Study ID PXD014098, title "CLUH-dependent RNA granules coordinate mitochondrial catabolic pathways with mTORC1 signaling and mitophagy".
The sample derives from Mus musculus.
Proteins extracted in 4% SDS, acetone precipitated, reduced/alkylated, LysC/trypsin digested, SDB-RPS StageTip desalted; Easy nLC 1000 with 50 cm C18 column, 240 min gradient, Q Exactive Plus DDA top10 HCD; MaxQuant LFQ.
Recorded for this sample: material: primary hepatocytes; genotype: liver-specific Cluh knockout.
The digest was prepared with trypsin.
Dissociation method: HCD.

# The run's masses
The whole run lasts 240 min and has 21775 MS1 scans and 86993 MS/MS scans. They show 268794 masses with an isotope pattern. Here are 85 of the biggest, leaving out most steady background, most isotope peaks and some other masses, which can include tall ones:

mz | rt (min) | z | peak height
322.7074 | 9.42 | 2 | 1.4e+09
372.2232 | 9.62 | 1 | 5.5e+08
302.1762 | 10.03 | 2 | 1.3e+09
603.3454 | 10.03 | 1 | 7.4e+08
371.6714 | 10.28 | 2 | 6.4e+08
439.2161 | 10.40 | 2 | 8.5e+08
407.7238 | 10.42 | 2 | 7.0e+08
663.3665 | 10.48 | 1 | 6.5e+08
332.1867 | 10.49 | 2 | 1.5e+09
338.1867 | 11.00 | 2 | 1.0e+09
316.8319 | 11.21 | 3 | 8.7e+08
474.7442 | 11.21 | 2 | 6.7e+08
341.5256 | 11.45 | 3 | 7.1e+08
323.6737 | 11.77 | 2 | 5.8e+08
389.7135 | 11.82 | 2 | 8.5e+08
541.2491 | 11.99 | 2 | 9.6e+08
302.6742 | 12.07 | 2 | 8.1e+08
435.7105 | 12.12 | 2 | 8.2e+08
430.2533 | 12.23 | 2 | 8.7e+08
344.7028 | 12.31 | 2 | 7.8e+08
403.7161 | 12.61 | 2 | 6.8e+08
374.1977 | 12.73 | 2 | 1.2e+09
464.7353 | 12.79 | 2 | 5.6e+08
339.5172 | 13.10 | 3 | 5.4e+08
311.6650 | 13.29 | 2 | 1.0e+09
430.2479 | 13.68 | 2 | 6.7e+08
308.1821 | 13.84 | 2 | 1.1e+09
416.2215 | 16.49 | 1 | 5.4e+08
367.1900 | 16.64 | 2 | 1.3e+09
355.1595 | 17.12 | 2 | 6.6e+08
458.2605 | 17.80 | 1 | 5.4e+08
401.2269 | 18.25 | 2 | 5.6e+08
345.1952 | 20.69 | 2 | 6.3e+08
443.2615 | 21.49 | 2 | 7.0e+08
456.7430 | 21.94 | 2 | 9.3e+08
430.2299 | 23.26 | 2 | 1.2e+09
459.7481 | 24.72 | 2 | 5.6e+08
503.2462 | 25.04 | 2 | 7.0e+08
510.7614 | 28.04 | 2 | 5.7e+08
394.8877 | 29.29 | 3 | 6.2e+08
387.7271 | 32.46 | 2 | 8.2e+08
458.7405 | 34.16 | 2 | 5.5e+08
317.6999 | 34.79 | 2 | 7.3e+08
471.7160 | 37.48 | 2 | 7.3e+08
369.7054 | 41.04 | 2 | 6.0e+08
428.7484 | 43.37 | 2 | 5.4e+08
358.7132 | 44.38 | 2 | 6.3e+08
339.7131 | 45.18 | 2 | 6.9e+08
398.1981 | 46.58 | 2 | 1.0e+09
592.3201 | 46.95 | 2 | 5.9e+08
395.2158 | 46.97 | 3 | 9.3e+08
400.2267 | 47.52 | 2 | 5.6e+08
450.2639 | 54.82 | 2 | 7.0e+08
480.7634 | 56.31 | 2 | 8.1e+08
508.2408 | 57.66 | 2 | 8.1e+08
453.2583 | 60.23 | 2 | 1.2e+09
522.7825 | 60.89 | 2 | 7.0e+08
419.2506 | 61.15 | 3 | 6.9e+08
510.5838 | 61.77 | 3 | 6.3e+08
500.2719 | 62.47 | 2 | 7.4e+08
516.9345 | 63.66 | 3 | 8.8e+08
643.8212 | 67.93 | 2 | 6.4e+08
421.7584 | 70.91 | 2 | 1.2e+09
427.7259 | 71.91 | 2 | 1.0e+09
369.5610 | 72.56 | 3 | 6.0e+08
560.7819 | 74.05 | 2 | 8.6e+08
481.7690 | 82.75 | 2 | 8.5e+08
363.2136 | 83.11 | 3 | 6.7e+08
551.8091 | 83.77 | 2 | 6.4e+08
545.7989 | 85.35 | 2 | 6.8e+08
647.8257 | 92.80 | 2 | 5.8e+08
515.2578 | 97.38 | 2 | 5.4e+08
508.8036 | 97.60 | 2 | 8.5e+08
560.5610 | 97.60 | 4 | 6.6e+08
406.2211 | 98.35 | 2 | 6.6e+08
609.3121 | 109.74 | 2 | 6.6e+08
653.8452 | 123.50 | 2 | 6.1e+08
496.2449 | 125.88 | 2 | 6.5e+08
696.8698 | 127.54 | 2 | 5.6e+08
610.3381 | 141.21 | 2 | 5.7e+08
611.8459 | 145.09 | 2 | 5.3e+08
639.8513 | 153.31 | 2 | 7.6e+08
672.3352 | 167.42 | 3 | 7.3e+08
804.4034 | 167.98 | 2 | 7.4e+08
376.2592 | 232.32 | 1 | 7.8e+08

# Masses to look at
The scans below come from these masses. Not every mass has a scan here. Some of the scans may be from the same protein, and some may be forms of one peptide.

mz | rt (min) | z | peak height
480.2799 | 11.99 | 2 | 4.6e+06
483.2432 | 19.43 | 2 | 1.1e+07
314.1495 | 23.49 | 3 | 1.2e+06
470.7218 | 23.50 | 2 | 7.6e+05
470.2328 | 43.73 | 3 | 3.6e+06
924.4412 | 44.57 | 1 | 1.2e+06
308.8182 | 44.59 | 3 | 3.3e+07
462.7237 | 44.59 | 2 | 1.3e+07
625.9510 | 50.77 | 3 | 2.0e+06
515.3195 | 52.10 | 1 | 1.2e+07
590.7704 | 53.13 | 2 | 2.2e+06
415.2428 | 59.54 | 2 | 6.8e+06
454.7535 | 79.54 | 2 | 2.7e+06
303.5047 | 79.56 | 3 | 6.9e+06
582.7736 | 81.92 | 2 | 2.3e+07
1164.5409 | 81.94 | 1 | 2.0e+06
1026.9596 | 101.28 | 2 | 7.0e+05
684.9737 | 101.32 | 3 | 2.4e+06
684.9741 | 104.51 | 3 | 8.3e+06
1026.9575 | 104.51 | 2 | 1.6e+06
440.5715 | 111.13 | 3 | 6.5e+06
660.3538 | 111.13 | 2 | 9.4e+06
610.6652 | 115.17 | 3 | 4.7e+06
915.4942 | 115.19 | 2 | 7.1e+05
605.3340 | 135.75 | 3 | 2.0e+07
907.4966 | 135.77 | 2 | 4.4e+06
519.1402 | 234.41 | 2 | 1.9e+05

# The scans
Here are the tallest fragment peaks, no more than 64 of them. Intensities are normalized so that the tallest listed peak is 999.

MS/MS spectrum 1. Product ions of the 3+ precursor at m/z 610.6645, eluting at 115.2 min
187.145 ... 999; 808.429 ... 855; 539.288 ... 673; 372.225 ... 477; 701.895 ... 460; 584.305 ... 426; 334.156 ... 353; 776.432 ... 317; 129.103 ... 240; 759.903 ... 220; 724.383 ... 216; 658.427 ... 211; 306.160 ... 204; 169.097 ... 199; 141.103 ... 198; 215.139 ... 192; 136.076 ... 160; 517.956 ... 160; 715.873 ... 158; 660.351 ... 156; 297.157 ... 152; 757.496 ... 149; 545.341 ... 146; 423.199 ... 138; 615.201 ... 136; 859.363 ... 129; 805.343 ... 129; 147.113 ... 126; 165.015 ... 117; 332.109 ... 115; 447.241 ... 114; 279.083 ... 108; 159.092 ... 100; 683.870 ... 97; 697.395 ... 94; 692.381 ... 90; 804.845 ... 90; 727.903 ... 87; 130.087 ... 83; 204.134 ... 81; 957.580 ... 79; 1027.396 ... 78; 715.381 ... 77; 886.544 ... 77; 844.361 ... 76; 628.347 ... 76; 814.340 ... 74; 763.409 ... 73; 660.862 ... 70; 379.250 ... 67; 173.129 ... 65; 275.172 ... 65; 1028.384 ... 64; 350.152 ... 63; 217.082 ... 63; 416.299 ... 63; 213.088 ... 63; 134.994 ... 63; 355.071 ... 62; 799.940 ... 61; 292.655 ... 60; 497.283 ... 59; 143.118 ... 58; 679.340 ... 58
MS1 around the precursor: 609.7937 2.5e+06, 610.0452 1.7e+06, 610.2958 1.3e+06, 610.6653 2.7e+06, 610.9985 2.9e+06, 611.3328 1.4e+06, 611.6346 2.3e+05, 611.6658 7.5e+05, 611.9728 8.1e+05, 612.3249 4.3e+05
Top hit: TLPAQGM(ox)GTAEVLERLK (99%)
Peaks accounted for: 129.103 y1-H2O | 130.087 y1-NH3 | 147.113 y1 | 187.145 a2 | 215.139 b2 | 297.157 PAQ internal | 379.250 y6++ | 416.299 y3 | 539.288 y15+++ | 545.341 y4 | 658.427 y5 | 660.351 y12++ | 692.381 y13-CH4SO++ | 715.381 y13-H2O++ | 715.873 y13-NH3++ | 724.383 y13++ | 727.903 y14-CH4SO++ | 757.496 y6 | 759.903 y14++ | 776.432 y15-CH4SO++ | 808.429 y15++ | 886.544 y7 | 957.580 y8

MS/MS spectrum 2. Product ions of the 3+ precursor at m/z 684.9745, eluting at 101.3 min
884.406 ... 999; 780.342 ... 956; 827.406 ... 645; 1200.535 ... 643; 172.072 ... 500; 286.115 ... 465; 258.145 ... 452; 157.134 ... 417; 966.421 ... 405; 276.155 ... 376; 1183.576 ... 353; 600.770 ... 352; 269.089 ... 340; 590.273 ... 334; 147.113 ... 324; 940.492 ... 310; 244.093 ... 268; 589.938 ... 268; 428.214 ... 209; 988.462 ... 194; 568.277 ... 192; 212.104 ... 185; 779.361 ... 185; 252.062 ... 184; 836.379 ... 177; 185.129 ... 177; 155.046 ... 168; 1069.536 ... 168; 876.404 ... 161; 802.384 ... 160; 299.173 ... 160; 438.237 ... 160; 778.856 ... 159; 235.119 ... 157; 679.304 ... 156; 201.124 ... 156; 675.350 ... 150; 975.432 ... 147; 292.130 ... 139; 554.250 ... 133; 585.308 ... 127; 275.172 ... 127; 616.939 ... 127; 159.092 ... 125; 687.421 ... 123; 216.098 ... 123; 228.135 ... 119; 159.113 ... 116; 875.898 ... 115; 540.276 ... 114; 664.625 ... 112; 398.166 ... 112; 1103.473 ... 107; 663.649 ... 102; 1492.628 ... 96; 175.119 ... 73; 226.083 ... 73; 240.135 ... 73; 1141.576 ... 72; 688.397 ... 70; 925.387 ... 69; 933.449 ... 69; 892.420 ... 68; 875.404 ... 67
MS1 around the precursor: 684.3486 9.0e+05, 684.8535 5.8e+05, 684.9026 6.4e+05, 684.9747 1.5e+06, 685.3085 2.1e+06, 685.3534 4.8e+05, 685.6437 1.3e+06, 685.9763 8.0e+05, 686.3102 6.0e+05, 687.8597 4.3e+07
Top hit: NGNPNGEGLPHWPEYDEK (99%)
Peaks accounted for: 147.113 y1 | 155.046 b2-NH3 | 159.092 imm W | 172.072 b2 | 212.104 NP internal | 226.083 GEG-H2O internal | 235.119 PH internal | 244.093 GEG internal | 258.145 y2-H2O | 269.089 b3-NH3 | 276.155 y2 | 286.115 b3 | 398.166 PNGE internal | 554.250 y4 | 568.277 PNGEGL internal | 589.938 y15+++ | 590.273 y15+++ isotope | 600.770 y9++ | 679.304 prec-NH3+++ | 778.856 y13++ | 779.361 y13++ isotope | 780.342 y6 | 875.404 y15-H2O++ | 875.898 y15-NH3++ | 876.404 y15-NH3++ isotope | 884.406 y15++ | 966.421 y7 | 1103.473 y8 | 1200.535 y9

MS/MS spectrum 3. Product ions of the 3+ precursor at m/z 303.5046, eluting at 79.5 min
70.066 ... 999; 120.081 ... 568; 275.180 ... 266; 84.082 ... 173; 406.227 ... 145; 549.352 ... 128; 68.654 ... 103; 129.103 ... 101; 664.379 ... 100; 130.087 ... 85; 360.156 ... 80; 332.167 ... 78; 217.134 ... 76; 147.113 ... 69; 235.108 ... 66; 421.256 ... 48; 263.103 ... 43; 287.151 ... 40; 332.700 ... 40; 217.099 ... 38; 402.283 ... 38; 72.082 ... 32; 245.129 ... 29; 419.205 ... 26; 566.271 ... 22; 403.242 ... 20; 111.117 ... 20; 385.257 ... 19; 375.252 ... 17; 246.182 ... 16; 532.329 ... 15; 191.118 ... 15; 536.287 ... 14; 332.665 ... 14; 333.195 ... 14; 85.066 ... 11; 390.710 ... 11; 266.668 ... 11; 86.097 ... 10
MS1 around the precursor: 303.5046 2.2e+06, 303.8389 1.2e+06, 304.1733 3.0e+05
Top hit: PFDFRVK (99%)
Peaks accounted for: 70.066 imm P | 72.082 imm V | 84.082 imm K-NH3 | 120.081 imm F | 129.103 y1-H2O | 130.087 y1-NH3 | 147.113 y1 | 217.134 a2 | 235.108 FD-CO internal | 245.129 b2 | 246.182 y2 | 263.103 FD internal | 266.668 y4-NH3++ | 275.180 y4++ | 332.167 b5++ | 360.156 b3 | 385.257 y3-NH3 | 402.283 y3 | 406.227 y6++ | 419.205 DFR internal | 532.329 y4-NH3 | 549.352 y4 | 566.271 FDFR internal | 664.379 y5

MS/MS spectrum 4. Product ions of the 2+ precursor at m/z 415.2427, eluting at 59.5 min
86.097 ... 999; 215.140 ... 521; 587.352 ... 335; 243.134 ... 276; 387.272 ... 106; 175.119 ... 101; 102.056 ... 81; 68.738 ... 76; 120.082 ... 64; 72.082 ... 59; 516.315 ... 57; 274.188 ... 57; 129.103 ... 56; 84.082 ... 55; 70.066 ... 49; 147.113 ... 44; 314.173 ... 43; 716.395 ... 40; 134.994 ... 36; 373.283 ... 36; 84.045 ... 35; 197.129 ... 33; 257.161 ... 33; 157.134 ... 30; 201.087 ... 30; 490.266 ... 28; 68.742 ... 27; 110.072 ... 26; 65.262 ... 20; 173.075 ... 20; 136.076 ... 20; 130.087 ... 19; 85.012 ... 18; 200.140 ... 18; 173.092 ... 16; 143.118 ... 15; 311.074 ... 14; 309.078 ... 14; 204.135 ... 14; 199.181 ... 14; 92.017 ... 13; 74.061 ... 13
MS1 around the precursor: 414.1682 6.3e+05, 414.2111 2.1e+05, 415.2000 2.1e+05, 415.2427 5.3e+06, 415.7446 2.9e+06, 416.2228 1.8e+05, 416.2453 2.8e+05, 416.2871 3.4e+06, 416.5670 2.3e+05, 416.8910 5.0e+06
Top hit: LEAEIVR (99%)
Peaks accounted for: 72.082 imm V | 84.045 imm E-H2O | 86.097 imm L/I | 102.056 imm E | 173.092 EA-CO internal | 175.119 y1 | 201.087 EA internal | 215.140 a2 | 243.134 b2 | 257.161 y2-NH3 | 274.188 y2 | 314.173 b3 | 387.272 y3 | 516.315 y4 | 587.352 y5 | 716.395 y6

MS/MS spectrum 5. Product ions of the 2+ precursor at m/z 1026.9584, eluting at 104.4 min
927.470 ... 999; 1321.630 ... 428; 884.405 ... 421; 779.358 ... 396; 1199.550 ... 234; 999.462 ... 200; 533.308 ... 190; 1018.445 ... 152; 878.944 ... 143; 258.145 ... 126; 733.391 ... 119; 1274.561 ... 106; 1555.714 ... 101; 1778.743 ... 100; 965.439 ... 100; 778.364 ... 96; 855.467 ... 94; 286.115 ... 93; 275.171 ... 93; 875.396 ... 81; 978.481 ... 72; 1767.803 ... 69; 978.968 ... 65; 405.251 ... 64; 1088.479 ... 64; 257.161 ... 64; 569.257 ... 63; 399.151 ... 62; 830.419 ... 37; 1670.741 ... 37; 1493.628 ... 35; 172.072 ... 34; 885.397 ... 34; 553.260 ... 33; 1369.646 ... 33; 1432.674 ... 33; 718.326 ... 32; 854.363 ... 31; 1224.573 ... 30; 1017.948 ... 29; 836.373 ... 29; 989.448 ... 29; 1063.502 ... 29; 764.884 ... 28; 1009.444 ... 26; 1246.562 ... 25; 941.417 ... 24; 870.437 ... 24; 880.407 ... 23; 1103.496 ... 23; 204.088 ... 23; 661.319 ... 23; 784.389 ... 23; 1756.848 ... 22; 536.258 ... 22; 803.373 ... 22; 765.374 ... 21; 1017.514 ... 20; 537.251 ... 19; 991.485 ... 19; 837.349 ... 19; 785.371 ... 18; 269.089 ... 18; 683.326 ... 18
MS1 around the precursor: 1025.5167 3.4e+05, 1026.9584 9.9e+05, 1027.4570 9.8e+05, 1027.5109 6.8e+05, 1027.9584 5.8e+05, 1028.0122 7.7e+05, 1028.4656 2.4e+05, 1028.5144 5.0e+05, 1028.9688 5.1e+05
Top hit: NGNPNGEGLPHWPEYDQK isolated at M+1 (90%)
Peaks accounted for: 172.072 b2 | 257.161 y2-H2O | 258.145 y2-NH3 | 269.089 b3-NH3 | 275.171 y2 | 286.115 b3 | 553.260 y4 | 778.364 y13++ | 779.358 y6 | 875.396 y15-NH3++ | 965.439 y7 | 1017.948 prec-NH3++ | 1018.445 prec-NH3++ isotope | 1199.550 y9 | 1369.646 y11 | 1555.714 y13
Another precursor seems to contribute: EAPPPLQPPQPPSPTEDEK, 2+, precursor 1027.51. Ions: 718.326 y6 | 733.391 b7 | 999.462 y9 | 1224.573 y11 | 1321.630 y12

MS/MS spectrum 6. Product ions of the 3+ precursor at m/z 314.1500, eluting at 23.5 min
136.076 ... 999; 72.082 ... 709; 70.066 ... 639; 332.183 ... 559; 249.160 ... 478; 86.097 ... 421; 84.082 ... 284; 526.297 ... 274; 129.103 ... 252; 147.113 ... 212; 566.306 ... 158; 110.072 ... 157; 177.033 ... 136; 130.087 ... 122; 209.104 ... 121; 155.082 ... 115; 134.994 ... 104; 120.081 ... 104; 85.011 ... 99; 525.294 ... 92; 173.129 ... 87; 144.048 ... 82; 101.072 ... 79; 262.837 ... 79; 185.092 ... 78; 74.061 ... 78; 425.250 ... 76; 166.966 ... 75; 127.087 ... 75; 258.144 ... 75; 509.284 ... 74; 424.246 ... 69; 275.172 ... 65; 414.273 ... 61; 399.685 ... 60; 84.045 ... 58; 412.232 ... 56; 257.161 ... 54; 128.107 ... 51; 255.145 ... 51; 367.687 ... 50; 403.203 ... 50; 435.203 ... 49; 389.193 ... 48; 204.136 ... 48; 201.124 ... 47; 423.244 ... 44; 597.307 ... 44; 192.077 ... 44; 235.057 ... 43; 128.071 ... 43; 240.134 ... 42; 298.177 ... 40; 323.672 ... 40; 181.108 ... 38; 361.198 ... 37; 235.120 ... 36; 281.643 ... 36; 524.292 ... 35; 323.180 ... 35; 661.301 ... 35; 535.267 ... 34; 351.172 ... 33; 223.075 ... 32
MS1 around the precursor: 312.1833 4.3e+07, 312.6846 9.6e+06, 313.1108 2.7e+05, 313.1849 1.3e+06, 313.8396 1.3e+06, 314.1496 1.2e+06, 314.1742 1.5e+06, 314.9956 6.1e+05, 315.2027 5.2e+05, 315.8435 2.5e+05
Top hit: AAHYFGM(ox)K (99%)
Peaks accounted for: 74.061 y1++ | 84.082 imm K-NH3 | 110.072 imm H | 120.081 imm F | 129.103 y1-H2O | 130.087 y1-NH3 | 136.076 imm Y | 147.113 y1 | 351.172 y3 | 367.687 y6-CH4SO++ | 399.685 y6++ | 403.203 y7-CH4SO++ | 435.203 y7++ | 597.307 y5-CH4SO | 661.301 y5

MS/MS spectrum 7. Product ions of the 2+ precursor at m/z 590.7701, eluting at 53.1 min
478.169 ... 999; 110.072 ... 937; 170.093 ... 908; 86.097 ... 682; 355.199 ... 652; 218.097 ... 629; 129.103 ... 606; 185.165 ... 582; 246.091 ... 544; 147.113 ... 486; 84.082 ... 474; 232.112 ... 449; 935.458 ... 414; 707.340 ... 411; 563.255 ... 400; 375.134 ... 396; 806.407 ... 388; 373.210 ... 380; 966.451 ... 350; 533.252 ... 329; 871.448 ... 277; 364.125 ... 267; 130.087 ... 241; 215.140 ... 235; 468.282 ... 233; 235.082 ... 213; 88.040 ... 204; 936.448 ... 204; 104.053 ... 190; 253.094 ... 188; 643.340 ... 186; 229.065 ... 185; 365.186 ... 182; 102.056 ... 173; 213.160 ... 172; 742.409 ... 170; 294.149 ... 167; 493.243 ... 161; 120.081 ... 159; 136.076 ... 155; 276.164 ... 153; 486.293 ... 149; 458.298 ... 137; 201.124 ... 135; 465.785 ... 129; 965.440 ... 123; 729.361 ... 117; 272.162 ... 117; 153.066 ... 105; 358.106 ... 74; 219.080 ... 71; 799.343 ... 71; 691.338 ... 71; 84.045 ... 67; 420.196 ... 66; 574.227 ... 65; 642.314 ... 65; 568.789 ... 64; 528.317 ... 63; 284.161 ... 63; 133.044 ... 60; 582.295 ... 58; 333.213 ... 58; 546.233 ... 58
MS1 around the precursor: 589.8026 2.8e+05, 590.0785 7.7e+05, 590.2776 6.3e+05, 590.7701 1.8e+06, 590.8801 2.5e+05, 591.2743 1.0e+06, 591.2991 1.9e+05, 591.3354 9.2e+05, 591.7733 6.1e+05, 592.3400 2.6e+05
Top hit: NMEVDVQAM(ox)K (99%)
Peaks accounted for: 84.045 imm E-H2O | 84.082 imm K-NH3 | 88.040 imm D | 102.056 imm E | 104.053 imm M | 129.103 y1-H2O | 130.087 y1-NH3 | 147.113 y1 | 218.097 a2 | 229.065 b2-NH3 | 246.091 b2 | 294.149 y2 | 358.106 b3-NH3 | 365.186 y3 | 375.134 b3 | 493.243 y4 | 528.317 y5-CH4SO | 643.340 y6-CH4SO | 707.340 y6 | 742.409 y7-CH4SO | 806.407 y7 | 871.448 y8-CH4SO | 935.458 y8

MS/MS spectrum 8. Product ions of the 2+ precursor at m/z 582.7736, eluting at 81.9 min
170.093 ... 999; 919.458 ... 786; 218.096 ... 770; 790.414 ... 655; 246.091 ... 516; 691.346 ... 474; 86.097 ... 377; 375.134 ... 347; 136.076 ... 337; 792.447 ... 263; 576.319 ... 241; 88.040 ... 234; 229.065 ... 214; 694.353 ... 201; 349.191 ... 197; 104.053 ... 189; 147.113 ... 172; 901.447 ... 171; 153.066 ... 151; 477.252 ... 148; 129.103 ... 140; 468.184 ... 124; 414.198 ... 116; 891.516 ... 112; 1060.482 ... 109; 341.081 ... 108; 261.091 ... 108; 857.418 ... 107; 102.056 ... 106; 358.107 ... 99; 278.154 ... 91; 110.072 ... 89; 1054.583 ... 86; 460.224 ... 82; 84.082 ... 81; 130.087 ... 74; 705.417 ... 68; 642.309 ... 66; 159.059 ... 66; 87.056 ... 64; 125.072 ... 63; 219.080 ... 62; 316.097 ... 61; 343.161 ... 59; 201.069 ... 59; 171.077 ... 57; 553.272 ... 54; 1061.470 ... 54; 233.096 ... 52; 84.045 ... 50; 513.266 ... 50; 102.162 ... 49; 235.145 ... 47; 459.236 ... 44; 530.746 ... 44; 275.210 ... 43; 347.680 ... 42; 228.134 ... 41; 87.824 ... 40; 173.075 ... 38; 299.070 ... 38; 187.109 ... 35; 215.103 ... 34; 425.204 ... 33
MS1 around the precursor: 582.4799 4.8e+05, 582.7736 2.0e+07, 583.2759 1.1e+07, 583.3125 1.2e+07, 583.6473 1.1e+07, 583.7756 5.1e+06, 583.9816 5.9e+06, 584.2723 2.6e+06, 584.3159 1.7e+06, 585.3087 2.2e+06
Compared with scan 7, this peptide measures about 15.99 Da lighter. Recurring here: scan 7's b2, b3 and y1. Shifted by that mass: scan 7's y2 to 278.154, y3 to 349.191, y4 to 477.252, y6 to 691.346, y7 to 790.414.
Top hit: NMEVDVQAMK (99%)
Peaks accounted for: 84.045 imm E-H2O | 84.082 imm K-NH3 | 87.056 a1 | 88.040 imm D | 102.056 imm E | 104.053 imm M | 129.103 y1-H2O | 130.087 y1-NH3 | 147.113 y1 | 187.109 VD-CO internal | 215.103 VD internal | 218.096 a2 | 228.134 VQ internal | 229.065 b2-NH3 | 233.096 ME-CO internal | 246.091 b2 | 261.091 ME internal | 278.154 y2 | 343.161 DVQ internal | 349.191 y3 | 358.107 b3-NH3 | 375.134 b3 | 414.198 DVQA internal | 477.252 y4 | 576.319 y5 | 691.346 y6 | 790.414 y7 | 901.447 y8-H2O | 919.458 y8
Another precursor seems to contribute: HSENILYVSSETIKK, 3+, precursor 583.31. Ions: 275.210 y2 | 468.184 b4 | 694.353 b6 | 705.417 y6 | 792.447 y7 | 857.418 b7 | 891.516 y8 | 1054.583 y9

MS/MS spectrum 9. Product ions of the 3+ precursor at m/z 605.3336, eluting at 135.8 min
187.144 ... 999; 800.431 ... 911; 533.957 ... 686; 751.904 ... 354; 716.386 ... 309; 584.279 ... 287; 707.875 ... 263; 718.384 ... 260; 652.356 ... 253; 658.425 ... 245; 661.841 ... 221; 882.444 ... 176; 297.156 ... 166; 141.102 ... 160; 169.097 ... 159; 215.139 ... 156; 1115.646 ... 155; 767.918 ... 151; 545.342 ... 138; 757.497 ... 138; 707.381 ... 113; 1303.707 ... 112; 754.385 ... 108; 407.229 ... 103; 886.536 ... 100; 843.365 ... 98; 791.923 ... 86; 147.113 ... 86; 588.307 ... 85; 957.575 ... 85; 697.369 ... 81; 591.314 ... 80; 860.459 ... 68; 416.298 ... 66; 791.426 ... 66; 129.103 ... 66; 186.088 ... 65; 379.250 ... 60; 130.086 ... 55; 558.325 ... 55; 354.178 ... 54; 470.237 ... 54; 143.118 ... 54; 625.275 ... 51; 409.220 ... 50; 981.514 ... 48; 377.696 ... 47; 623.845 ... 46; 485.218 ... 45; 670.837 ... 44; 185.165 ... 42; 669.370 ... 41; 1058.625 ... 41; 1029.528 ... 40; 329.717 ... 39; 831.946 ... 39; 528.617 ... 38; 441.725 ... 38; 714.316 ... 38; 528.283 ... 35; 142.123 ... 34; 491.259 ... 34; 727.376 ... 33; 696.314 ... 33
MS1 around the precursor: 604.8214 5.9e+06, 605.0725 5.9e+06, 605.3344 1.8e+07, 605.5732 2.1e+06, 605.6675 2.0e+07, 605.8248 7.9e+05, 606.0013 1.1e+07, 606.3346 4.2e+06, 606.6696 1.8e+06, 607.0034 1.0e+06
Relative to scan 1, the neutral mass is about 15.99 Da lighter. Recurring here: that scan's y1, y3, y4, y5, y6, y6++, y7 and y8. Shifted by that mass, divided by the ion's charge: scan 1's y12++ to 652.356, y13++ to 716.386, y14++ to 751.904, y15++ to 800.431, y15+++ to 533.957.
Top hit: TLPAQGMGTAEVLERLK (99%)
Peaks accounted for: 129.103 y1-H2O | 130.086 y1-NH3 | 141.102 PA-CO internal | 147.113 y1 | 169.097 PA internal | 186.088 QG internal | 187.144 a2 | 215.139 b2 | 297.156 PAQ internal | 329.717 y5++ | 354.178 PAQG internal | 379.250 y6++ | 416.298 y3 | 485.218 PAQGM internal | 533.957 y15+++ | 545.342 y4 | 558.325 y10++ | 623.845 y11++ | 652.356 y12++ | 658.425 y5 | 707.381 y13-H2O++ | 707.875 y13-NH3++ | 716.386 y13++ | 751.904 y14++ | 757.497 y6 | 791.426 y15-H2O++ | 791.923 y15-NH3++ | 800.431 y15++ | 886.536 y7 | 957.575 y8 | 1058.625 y9 | 1115.646 y10 | 1303.707 y12

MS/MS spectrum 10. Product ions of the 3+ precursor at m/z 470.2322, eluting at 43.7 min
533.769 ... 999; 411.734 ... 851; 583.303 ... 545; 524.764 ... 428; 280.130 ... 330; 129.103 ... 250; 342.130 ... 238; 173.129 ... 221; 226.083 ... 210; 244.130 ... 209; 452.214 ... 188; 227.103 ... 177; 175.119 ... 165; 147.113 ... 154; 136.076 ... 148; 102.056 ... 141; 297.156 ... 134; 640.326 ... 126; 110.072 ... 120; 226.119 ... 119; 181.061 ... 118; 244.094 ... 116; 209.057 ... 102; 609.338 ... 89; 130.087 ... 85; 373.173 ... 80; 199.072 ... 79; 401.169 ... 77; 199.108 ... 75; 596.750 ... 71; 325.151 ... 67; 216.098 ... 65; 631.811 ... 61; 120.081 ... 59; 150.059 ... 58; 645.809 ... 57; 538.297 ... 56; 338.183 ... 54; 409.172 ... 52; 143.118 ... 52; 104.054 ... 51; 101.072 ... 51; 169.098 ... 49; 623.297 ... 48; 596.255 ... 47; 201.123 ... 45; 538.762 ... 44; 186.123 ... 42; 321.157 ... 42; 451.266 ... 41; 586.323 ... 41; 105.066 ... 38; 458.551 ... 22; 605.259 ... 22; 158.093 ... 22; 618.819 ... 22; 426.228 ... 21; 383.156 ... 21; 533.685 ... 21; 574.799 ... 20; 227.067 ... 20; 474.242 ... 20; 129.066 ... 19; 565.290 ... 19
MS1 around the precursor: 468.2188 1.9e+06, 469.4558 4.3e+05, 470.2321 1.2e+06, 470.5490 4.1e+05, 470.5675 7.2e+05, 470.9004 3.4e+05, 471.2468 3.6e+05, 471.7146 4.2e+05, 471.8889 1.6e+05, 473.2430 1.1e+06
Top hit: ENVEDGRASIYR (99%)
Peaks accounted for: 102.056 a1 | 136.076 imm Y | 158.093 y1-NH3 | 173.129 SI-CO internal | 175.119 y1 | 201.123 SI internal | 216.098 a2 | 226.083 b2-H2O | 227.067 b2-NH3 | 244.094 b2 | 321.157 y2-NH3 | 325.151 b3-H2O | 338.183 y2 | 401.169 VEDG internal | 411.734 y7++ | 451.266 y3 | 524.764 y9-H2O++ | 533.769 y9++ | 538.297 y4 | 583.303 y10++ | 609.338 y5 | 631.811 y11-NH3++ | 640.326 y11++

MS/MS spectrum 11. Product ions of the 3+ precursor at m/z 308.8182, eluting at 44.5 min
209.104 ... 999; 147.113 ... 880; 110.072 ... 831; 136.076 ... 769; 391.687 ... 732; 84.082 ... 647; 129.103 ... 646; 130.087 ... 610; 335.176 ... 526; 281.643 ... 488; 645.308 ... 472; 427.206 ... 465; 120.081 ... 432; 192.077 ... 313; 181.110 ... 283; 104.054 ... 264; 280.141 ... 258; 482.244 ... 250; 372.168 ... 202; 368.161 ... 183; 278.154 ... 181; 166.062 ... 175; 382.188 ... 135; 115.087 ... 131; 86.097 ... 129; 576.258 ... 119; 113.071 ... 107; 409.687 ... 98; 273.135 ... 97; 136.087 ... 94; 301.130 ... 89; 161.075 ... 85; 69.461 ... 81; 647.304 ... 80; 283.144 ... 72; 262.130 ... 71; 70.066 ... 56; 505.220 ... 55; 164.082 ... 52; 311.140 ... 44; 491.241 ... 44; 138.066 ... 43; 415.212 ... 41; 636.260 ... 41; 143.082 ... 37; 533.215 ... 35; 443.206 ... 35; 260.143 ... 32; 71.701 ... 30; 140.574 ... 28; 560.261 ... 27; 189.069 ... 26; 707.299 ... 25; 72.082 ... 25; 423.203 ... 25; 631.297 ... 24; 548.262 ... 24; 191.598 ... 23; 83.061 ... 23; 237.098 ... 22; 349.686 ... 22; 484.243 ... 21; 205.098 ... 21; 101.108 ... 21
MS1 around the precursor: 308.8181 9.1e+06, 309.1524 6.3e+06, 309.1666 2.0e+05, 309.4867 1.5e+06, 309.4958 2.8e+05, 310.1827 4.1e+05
Relative to scan 6, the neutral mass is about 16.00 Da lighter. Shared peaks include that scan's y1. Moved by the same mass, divided by the ion's charge: that scan's y3 to 335.176, y5 to 645.308, y6++ to 391.687, y7++ to 427.206.
Top hit: AAHYFGMK (99%)
Peaks accounted for: 84.082 imm K-NH3 | 101.108 imm K | 104.054 imm M | 110.072 imm H | 115.087 a2 | 120.081 imm F | 129.103 y1-H2O | 130.087 y1-NH3 | 136.076 imm Y | 140.574 b3++ | 143.082 b2 | 147.113 y1 | 161.075 GM-CO internal | 181.110 AH-CO internal | 189.069 GM internal | 205.098 FG internal | 209.104 AH internal | 260.143 y2-H2O | 262.130 b3-H2O | 273.135 HY-CO internal | 278.154 y2 | 280.141 b3 | 283.144 YF-CO internal | 301.130 HY internal | 311.140 YF internal | 335.176 y3 | 368.161 YFG internal | 372.168 AHY internal | 391.687 y6++ | 415.212 a4 | 427.206 y7++ | 443.206 b4 | 482.244 y4 | 505.220 HYFG internal | 645.308 y5

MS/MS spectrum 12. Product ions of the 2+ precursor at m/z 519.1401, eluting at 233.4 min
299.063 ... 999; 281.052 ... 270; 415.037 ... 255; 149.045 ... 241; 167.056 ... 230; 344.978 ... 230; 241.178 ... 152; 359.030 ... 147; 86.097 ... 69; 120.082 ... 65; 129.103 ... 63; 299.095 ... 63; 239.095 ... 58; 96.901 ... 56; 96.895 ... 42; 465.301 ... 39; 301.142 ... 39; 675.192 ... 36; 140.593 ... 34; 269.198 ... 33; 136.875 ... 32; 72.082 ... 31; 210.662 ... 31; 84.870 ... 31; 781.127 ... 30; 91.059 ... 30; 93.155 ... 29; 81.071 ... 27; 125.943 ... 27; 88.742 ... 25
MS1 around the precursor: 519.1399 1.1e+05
Top hit: unassigned

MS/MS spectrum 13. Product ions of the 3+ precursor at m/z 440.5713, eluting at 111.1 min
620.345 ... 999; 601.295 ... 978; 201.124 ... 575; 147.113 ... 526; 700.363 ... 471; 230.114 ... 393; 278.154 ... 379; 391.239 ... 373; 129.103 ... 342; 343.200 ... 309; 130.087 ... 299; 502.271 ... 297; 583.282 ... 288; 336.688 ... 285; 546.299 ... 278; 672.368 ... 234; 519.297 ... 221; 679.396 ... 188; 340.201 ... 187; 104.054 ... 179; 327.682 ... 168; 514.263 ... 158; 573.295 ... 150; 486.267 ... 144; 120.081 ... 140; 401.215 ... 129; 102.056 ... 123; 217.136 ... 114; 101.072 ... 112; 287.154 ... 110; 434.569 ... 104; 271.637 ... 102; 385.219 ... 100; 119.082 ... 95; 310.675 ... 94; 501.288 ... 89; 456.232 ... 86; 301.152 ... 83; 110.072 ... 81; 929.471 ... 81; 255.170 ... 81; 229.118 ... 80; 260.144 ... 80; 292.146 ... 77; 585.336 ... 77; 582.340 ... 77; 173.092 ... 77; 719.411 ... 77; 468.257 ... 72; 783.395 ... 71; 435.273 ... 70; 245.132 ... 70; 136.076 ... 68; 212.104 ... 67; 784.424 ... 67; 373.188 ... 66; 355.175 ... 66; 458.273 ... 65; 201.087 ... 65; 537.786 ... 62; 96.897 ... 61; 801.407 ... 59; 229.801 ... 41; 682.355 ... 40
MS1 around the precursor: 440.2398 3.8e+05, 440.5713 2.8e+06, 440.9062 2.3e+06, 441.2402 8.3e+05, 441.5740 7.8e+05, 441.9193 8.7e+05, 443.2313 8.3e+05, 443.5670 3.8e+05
Top hit: DIRESVTQIMK (99%)
Peaks accounted for: 101.072 imm Q | 102.056 imm E | 104.054 imm M | 129.103 y1-H2O | 130.087 y1-NH3 | 147.113 y1 | 201.124 a2 | 212.104 TQ-H2O internal | 217.136 IM-CO internal | 229.118 b2 | 230.114 TQ internal | 245.132 IM internal | 260.144 y2-H2O | 278.154 y2 | 292.146 b5-H2O++ | 301.152 b5++ | 310.675 y5++ | 343.200 TQI internal | 385.219 b3 | 391.239 y3 | 434.569 prec-H2O+++ | 456.232 b8-H2O++ | 486.267 a4 | 501.288 y4-H2O | 502.271 y4-NH3 | 514.263 b4 | 519.297 y4 | 537.786 y9-NH3++ | 546.299 y9++ | 583.282 b5-H2O | 601.295 b5 | 620.345 y5 | 672.368 a6 | 682.355 b6-H2O | 700.363 b6 | 719.411 y6 | 783.395 b7-H2O | 801.407 b7 | 929.471 b8

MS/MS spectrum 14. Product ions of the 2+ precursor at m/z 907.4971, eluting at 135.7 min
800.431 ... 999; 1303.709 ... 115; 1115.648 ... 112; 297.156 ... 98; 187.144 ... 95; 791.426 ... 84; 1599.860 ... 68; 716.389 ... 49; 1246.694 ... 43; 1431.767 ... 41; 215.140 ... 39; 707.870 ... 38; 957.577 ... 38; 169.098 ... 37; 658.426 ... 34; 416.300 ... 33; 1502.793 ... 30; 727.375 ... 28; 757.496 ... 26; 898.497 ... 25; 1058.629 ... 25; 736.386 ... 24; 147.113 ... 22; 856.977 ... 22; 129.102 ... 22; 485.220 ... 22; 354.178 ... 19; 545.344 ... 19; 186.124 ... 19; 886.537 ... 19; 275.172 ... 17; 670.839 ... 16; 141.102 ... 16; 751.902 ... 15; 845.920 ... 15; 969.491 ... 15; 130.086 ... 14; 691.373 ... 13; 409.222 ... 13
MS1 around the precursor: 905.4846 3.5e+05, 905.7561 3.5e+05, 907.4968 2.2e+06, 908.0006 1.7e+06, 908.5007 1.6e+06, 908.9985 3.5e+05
Same neutral mass as scan 9, in a different charge state and at about the same time. Recurring here: that scan's y7, y8, y9, y10, y12, y13++, y14++ and y15++.
Top hit: TLPAQGMGTAEVLERLK (99%)
Peaks accounted for: 129.102 y1-H2O | 130.086 y1-NH3 | 141.102 PA-CO internal | 147.113 y1 | 169.098 PA internal | 187.144 a2 | 215.140 b2 | 297.156 PAQ internal | 354.178 PAQG internal | 416.300 y3 | 485.220 PAQGM internal | 545.344 y4 | 658.426 y5 | 707.870 y13-NH3++ | 716.389 y13++ | 751.902 y14++ | 757.496 y6 | 791.426 y15-H2O++ | 800.431 y15++ | 856.977 y16++ | 886.537 y7 | 898.497 prec-H2O++ | 957.577 y8 | 1058.629 y9 | 1115.648 y10 | 1246.694 y11 | 1303.709 y12 | 1431.767 y13 | 1502.793 y14 | 1599.860 y15

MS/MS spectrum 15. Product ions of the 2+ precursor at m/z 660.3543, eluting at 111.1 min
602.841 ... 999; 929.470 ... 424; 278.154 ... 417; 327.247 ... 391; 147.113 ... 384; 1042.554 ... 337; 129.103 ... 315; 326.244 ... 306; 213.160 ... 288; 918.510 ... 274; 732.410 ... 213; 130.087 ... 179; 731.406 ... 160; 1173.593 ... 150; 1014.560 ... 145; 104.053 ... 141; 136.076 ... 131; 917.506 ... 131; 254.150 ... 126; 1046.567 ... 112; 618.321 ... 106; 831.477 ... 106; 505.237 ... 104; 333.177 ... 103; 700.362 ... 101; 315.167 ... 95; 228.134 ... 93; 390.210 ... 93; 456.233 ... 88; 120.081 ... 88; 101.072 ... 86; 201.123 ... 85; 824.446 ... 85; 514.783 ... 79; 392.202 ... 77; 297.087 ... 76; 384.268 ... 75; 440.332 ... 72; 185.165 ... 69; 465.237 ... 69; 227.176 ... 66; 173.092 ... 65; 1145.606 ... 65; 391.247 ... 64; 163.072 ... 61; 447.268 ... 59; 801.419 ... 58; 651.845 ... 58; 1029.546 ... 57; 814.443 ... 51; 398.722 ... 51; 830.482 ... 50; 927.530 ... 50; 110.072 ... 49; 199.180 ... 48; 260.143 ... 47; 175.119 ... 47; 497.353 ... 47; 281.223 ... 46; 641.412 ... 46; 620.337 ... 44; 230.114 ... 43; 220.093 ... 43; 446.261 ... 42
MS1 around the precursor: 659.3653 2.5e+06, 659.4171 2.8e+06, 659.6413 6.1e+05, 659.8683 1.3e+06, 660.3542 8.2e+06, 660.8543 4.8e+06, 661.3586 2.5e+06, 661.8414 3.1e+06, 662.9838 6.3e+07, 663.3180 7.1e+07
The same neutral mass as scan 13, at another charge and at about the same time. Shared peaks include that scan's b6, b7, b8, y1 and y2.
Top hit: DIRESVTQIMK (99%)
Peaks accounted for: 101.072 imm Q | 104.053 imm M | 129.103 y1-H2O | 130.087 y1-NH3 | 147.113 y1 | 201.123 a2 | 230.114 TQ internal | 260.143 y2-H2O | 278.154 y2 | 392.202 b7-H2O++ | 456.233 b8-H2O++ | 465.237 b8++ | 602.841 y10++ | 651.845 prec-NH3++ | 700.362 b6 | 801.419 b7 | 929.470 b8 | 1014.560 a9 | 1042.554 b9 | 1145.606 a10 | 1173.593 b10

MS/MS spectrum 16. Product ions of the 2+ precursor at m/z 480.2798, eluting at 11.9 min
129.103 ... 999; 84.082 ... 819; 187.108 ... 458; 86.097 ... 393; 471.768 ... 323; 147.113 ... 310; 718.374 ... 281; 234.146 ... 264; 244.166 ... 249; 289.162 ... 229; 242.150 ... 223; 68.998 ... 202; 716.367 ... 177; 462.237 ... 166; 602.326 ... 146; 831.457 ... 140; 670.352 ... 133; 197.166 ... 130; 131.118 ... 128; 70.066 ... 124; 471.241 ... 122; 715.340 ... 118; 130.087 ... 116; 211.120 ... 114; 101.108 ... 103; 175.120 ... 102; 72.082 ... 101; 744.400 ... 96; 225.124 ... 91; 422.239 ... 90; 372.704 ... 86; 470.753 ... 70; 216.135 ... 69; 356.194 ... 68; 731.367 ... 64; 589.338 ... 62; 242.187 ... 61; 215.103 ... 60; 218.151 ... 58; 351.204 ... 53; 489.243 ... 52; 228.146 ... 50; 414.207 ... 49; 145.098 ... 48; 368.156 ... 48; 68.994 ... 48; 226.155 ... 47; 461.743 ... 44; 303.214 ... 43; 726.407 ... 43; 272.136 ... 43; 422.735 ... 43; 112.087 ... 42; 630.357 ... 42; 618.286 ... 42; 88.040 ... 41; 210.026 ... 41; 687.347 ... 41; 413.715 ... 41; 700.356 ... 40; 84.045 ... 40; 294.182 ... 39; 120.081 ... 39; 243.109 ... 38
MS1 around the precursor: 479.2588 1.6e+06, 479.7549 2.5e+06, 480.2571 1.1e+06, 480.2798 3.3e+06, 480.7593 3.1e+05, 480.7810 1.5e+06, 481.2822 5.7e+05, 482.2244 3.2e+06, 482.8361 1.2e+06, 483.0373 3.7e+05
Top hit: KIEQQVSK (99%)
Peaks accounted for: 72.082 imm V | 84.045 imm E-H2O | 84.082 imm K-NH3 | 86.097 imm L/I | 101.108 a1 | 129.103 y1-H2O | 130.087 y1-NH3 | 147.113 y1 | 216.135 y2-H2O | 234.146 y2 | 242.187 b2 | 356.194 QQV internal | 471.768 prec-NH3++ | 589.338 y5 | 700.356 y6-H2O | 718.374 y6 | 726.407 b6 | 831.457 y7

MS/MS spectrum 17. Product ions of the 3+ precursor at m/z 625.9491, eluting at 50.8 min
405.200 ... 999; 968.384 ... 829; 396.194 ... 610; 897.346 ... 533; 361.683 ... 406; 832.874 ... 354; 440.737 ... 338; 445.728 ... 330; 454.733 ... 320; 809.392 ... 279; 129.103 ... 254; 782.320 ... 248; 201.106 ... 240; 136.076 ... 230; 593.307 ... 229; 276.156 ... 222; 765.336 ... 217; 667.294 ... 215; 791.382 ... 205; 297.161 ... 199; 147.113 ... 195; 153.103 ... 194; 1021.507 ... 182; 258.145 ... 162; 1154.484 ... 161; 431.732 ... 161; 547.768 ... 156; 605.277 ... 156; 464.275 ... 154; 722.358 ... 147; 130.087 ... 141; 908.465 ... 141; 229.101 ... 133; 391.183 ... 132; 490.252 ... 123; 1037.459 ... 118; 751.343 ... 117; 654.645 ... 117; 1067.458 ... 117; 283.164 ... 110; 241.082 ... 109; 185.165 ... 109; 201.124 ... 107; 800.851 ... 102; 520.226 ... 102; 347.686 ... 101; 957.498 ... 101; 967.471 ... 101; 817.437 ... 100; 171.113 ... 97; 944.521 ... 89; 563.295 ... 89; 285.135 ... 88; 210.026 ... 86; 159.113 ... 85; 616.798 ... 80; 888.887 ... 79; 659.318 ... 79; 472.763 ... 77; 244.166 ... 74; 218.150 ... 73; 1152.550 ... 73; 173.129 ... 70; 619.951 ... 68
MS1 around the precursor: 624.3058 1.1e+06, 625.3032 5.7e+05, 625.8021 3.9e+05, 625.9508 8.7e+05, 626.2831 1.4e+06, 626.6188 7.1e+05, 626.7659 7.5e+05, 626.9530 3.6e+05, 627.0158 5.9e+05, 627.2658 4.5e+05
Top hit: VARHEESVADDFEDEK (99%)
Peaks accounted for: 129.103 y1-H2O | 130.087 y1-NH3 | 147.113 y1 | 153.103 b2-H2O | 171.113 b2 | 258.145 y2-H2O | 276.156 y2 | 297.161 b5++ | 361.683 b6++ | 391.183 y3 | 396.194 b7-H2O++ | 405.200 b7++ | 445.728 b8-H2O++ | 454.733 b8++ | 464.275 b4 | 490.252 b9++ | 520.226 y4 | 547.768 b10++ | 605.277 b11++ | 619.951 prec-H2O+++ | 667.294 y5 | 722.358 b6 | 782.320 y6 | 791.382 b7-H2O | 800.851 b14++ | 809.392 b7 | 888.887 y15++ | 897.346 y7 | 908.465 b8 | 968.384 y8 | 1067.458 y9 | 1154.484 y10

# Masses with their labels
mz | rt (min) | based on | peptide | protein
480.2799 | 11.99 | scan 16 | KIEQQVSK | Sgpl1
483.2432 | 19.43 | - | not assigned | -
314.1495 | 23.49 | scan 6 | AAHYFGM(ox)K | Sgpl1
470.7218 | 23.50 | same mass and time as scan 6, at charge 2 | AAHYFGM(ox)K | Sgpl1
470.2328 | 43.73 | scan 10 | ENVEDGRASIYR | Fmo2
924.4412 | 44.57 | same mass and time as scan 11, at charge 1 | AAHYFGMK | Sgpl1
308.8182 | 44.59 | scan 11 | AAHYFGMK | Sgpl1
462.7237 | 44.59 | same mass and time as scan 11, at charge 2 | AAHYFGMK | Sgpl1
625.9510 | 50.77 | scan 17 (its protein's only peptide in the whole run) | VARHEESVADDFEDEK | Xpc (rests on one peptide)
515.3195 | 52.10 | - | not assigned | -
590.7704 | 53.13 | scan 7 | NMEVDVQAM(ox)K | Sgpl1
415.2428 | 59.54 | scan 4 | LEAEIVR | Sgpl1
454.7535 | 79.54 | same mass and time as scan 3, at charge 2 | PFDFRVK | Sgpl1
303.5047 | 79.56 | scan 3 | PFDFRVK | Sgpl1
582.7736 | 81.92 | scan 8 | NMEVDVQAMK | Sgpl1
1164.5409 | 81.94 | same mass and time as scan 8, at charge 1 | NMEVDVQAMK | Sgpl1
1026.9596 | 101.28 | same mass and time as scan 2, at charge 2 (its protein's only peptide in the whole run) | NGNPNGEGLPHWPEYDEK | Ces1b (rests on one peptide)
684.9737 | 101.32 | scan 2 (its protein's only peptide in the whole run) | NGNPNGEGLPHWPEYDEK | Ces1b (rests on one peptide)
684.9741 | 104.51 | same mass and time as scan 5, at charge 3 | NGNPNGEGLPHWPEYDQK isolated at M+1 | Ces1
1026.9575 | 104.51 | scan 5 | NGNPNGEGLPHWPEYDQK isolated at M+1 | Ces1
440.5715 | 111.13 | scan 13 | DIRESVTQIMK | Sgpl1
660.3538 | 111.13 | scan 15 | DIRESVTQIMK | Sgpl1
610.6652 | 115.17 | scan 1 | TLPAQGM(ox)GTAEVLERLK | Sgpl1
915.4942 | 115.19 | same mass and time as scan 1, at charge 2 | TLPAQGM(ox)GTAEVLERLK | Sgpl1
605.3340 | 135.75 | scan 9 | TLPAQGMGTAEVLERLK | Sgpl1
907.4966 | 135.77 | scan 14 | TLPAQGMGTAEVLERLK | Sgpl1
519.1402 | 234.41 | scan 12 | not assigned | -

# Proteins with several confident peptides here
- Scans 1, 3, 4, 6, 7, 8, 9, 11, 13, 14, 15 and 16: 7 peptides of Sphingosine-1-phosphate lyase 1 (Sgpl1, Q8R0X7). These scans cover residues 87-94, 115-131, 184-190, 248-255, 264-273, 336-342 and 503-513 of its 568 residues.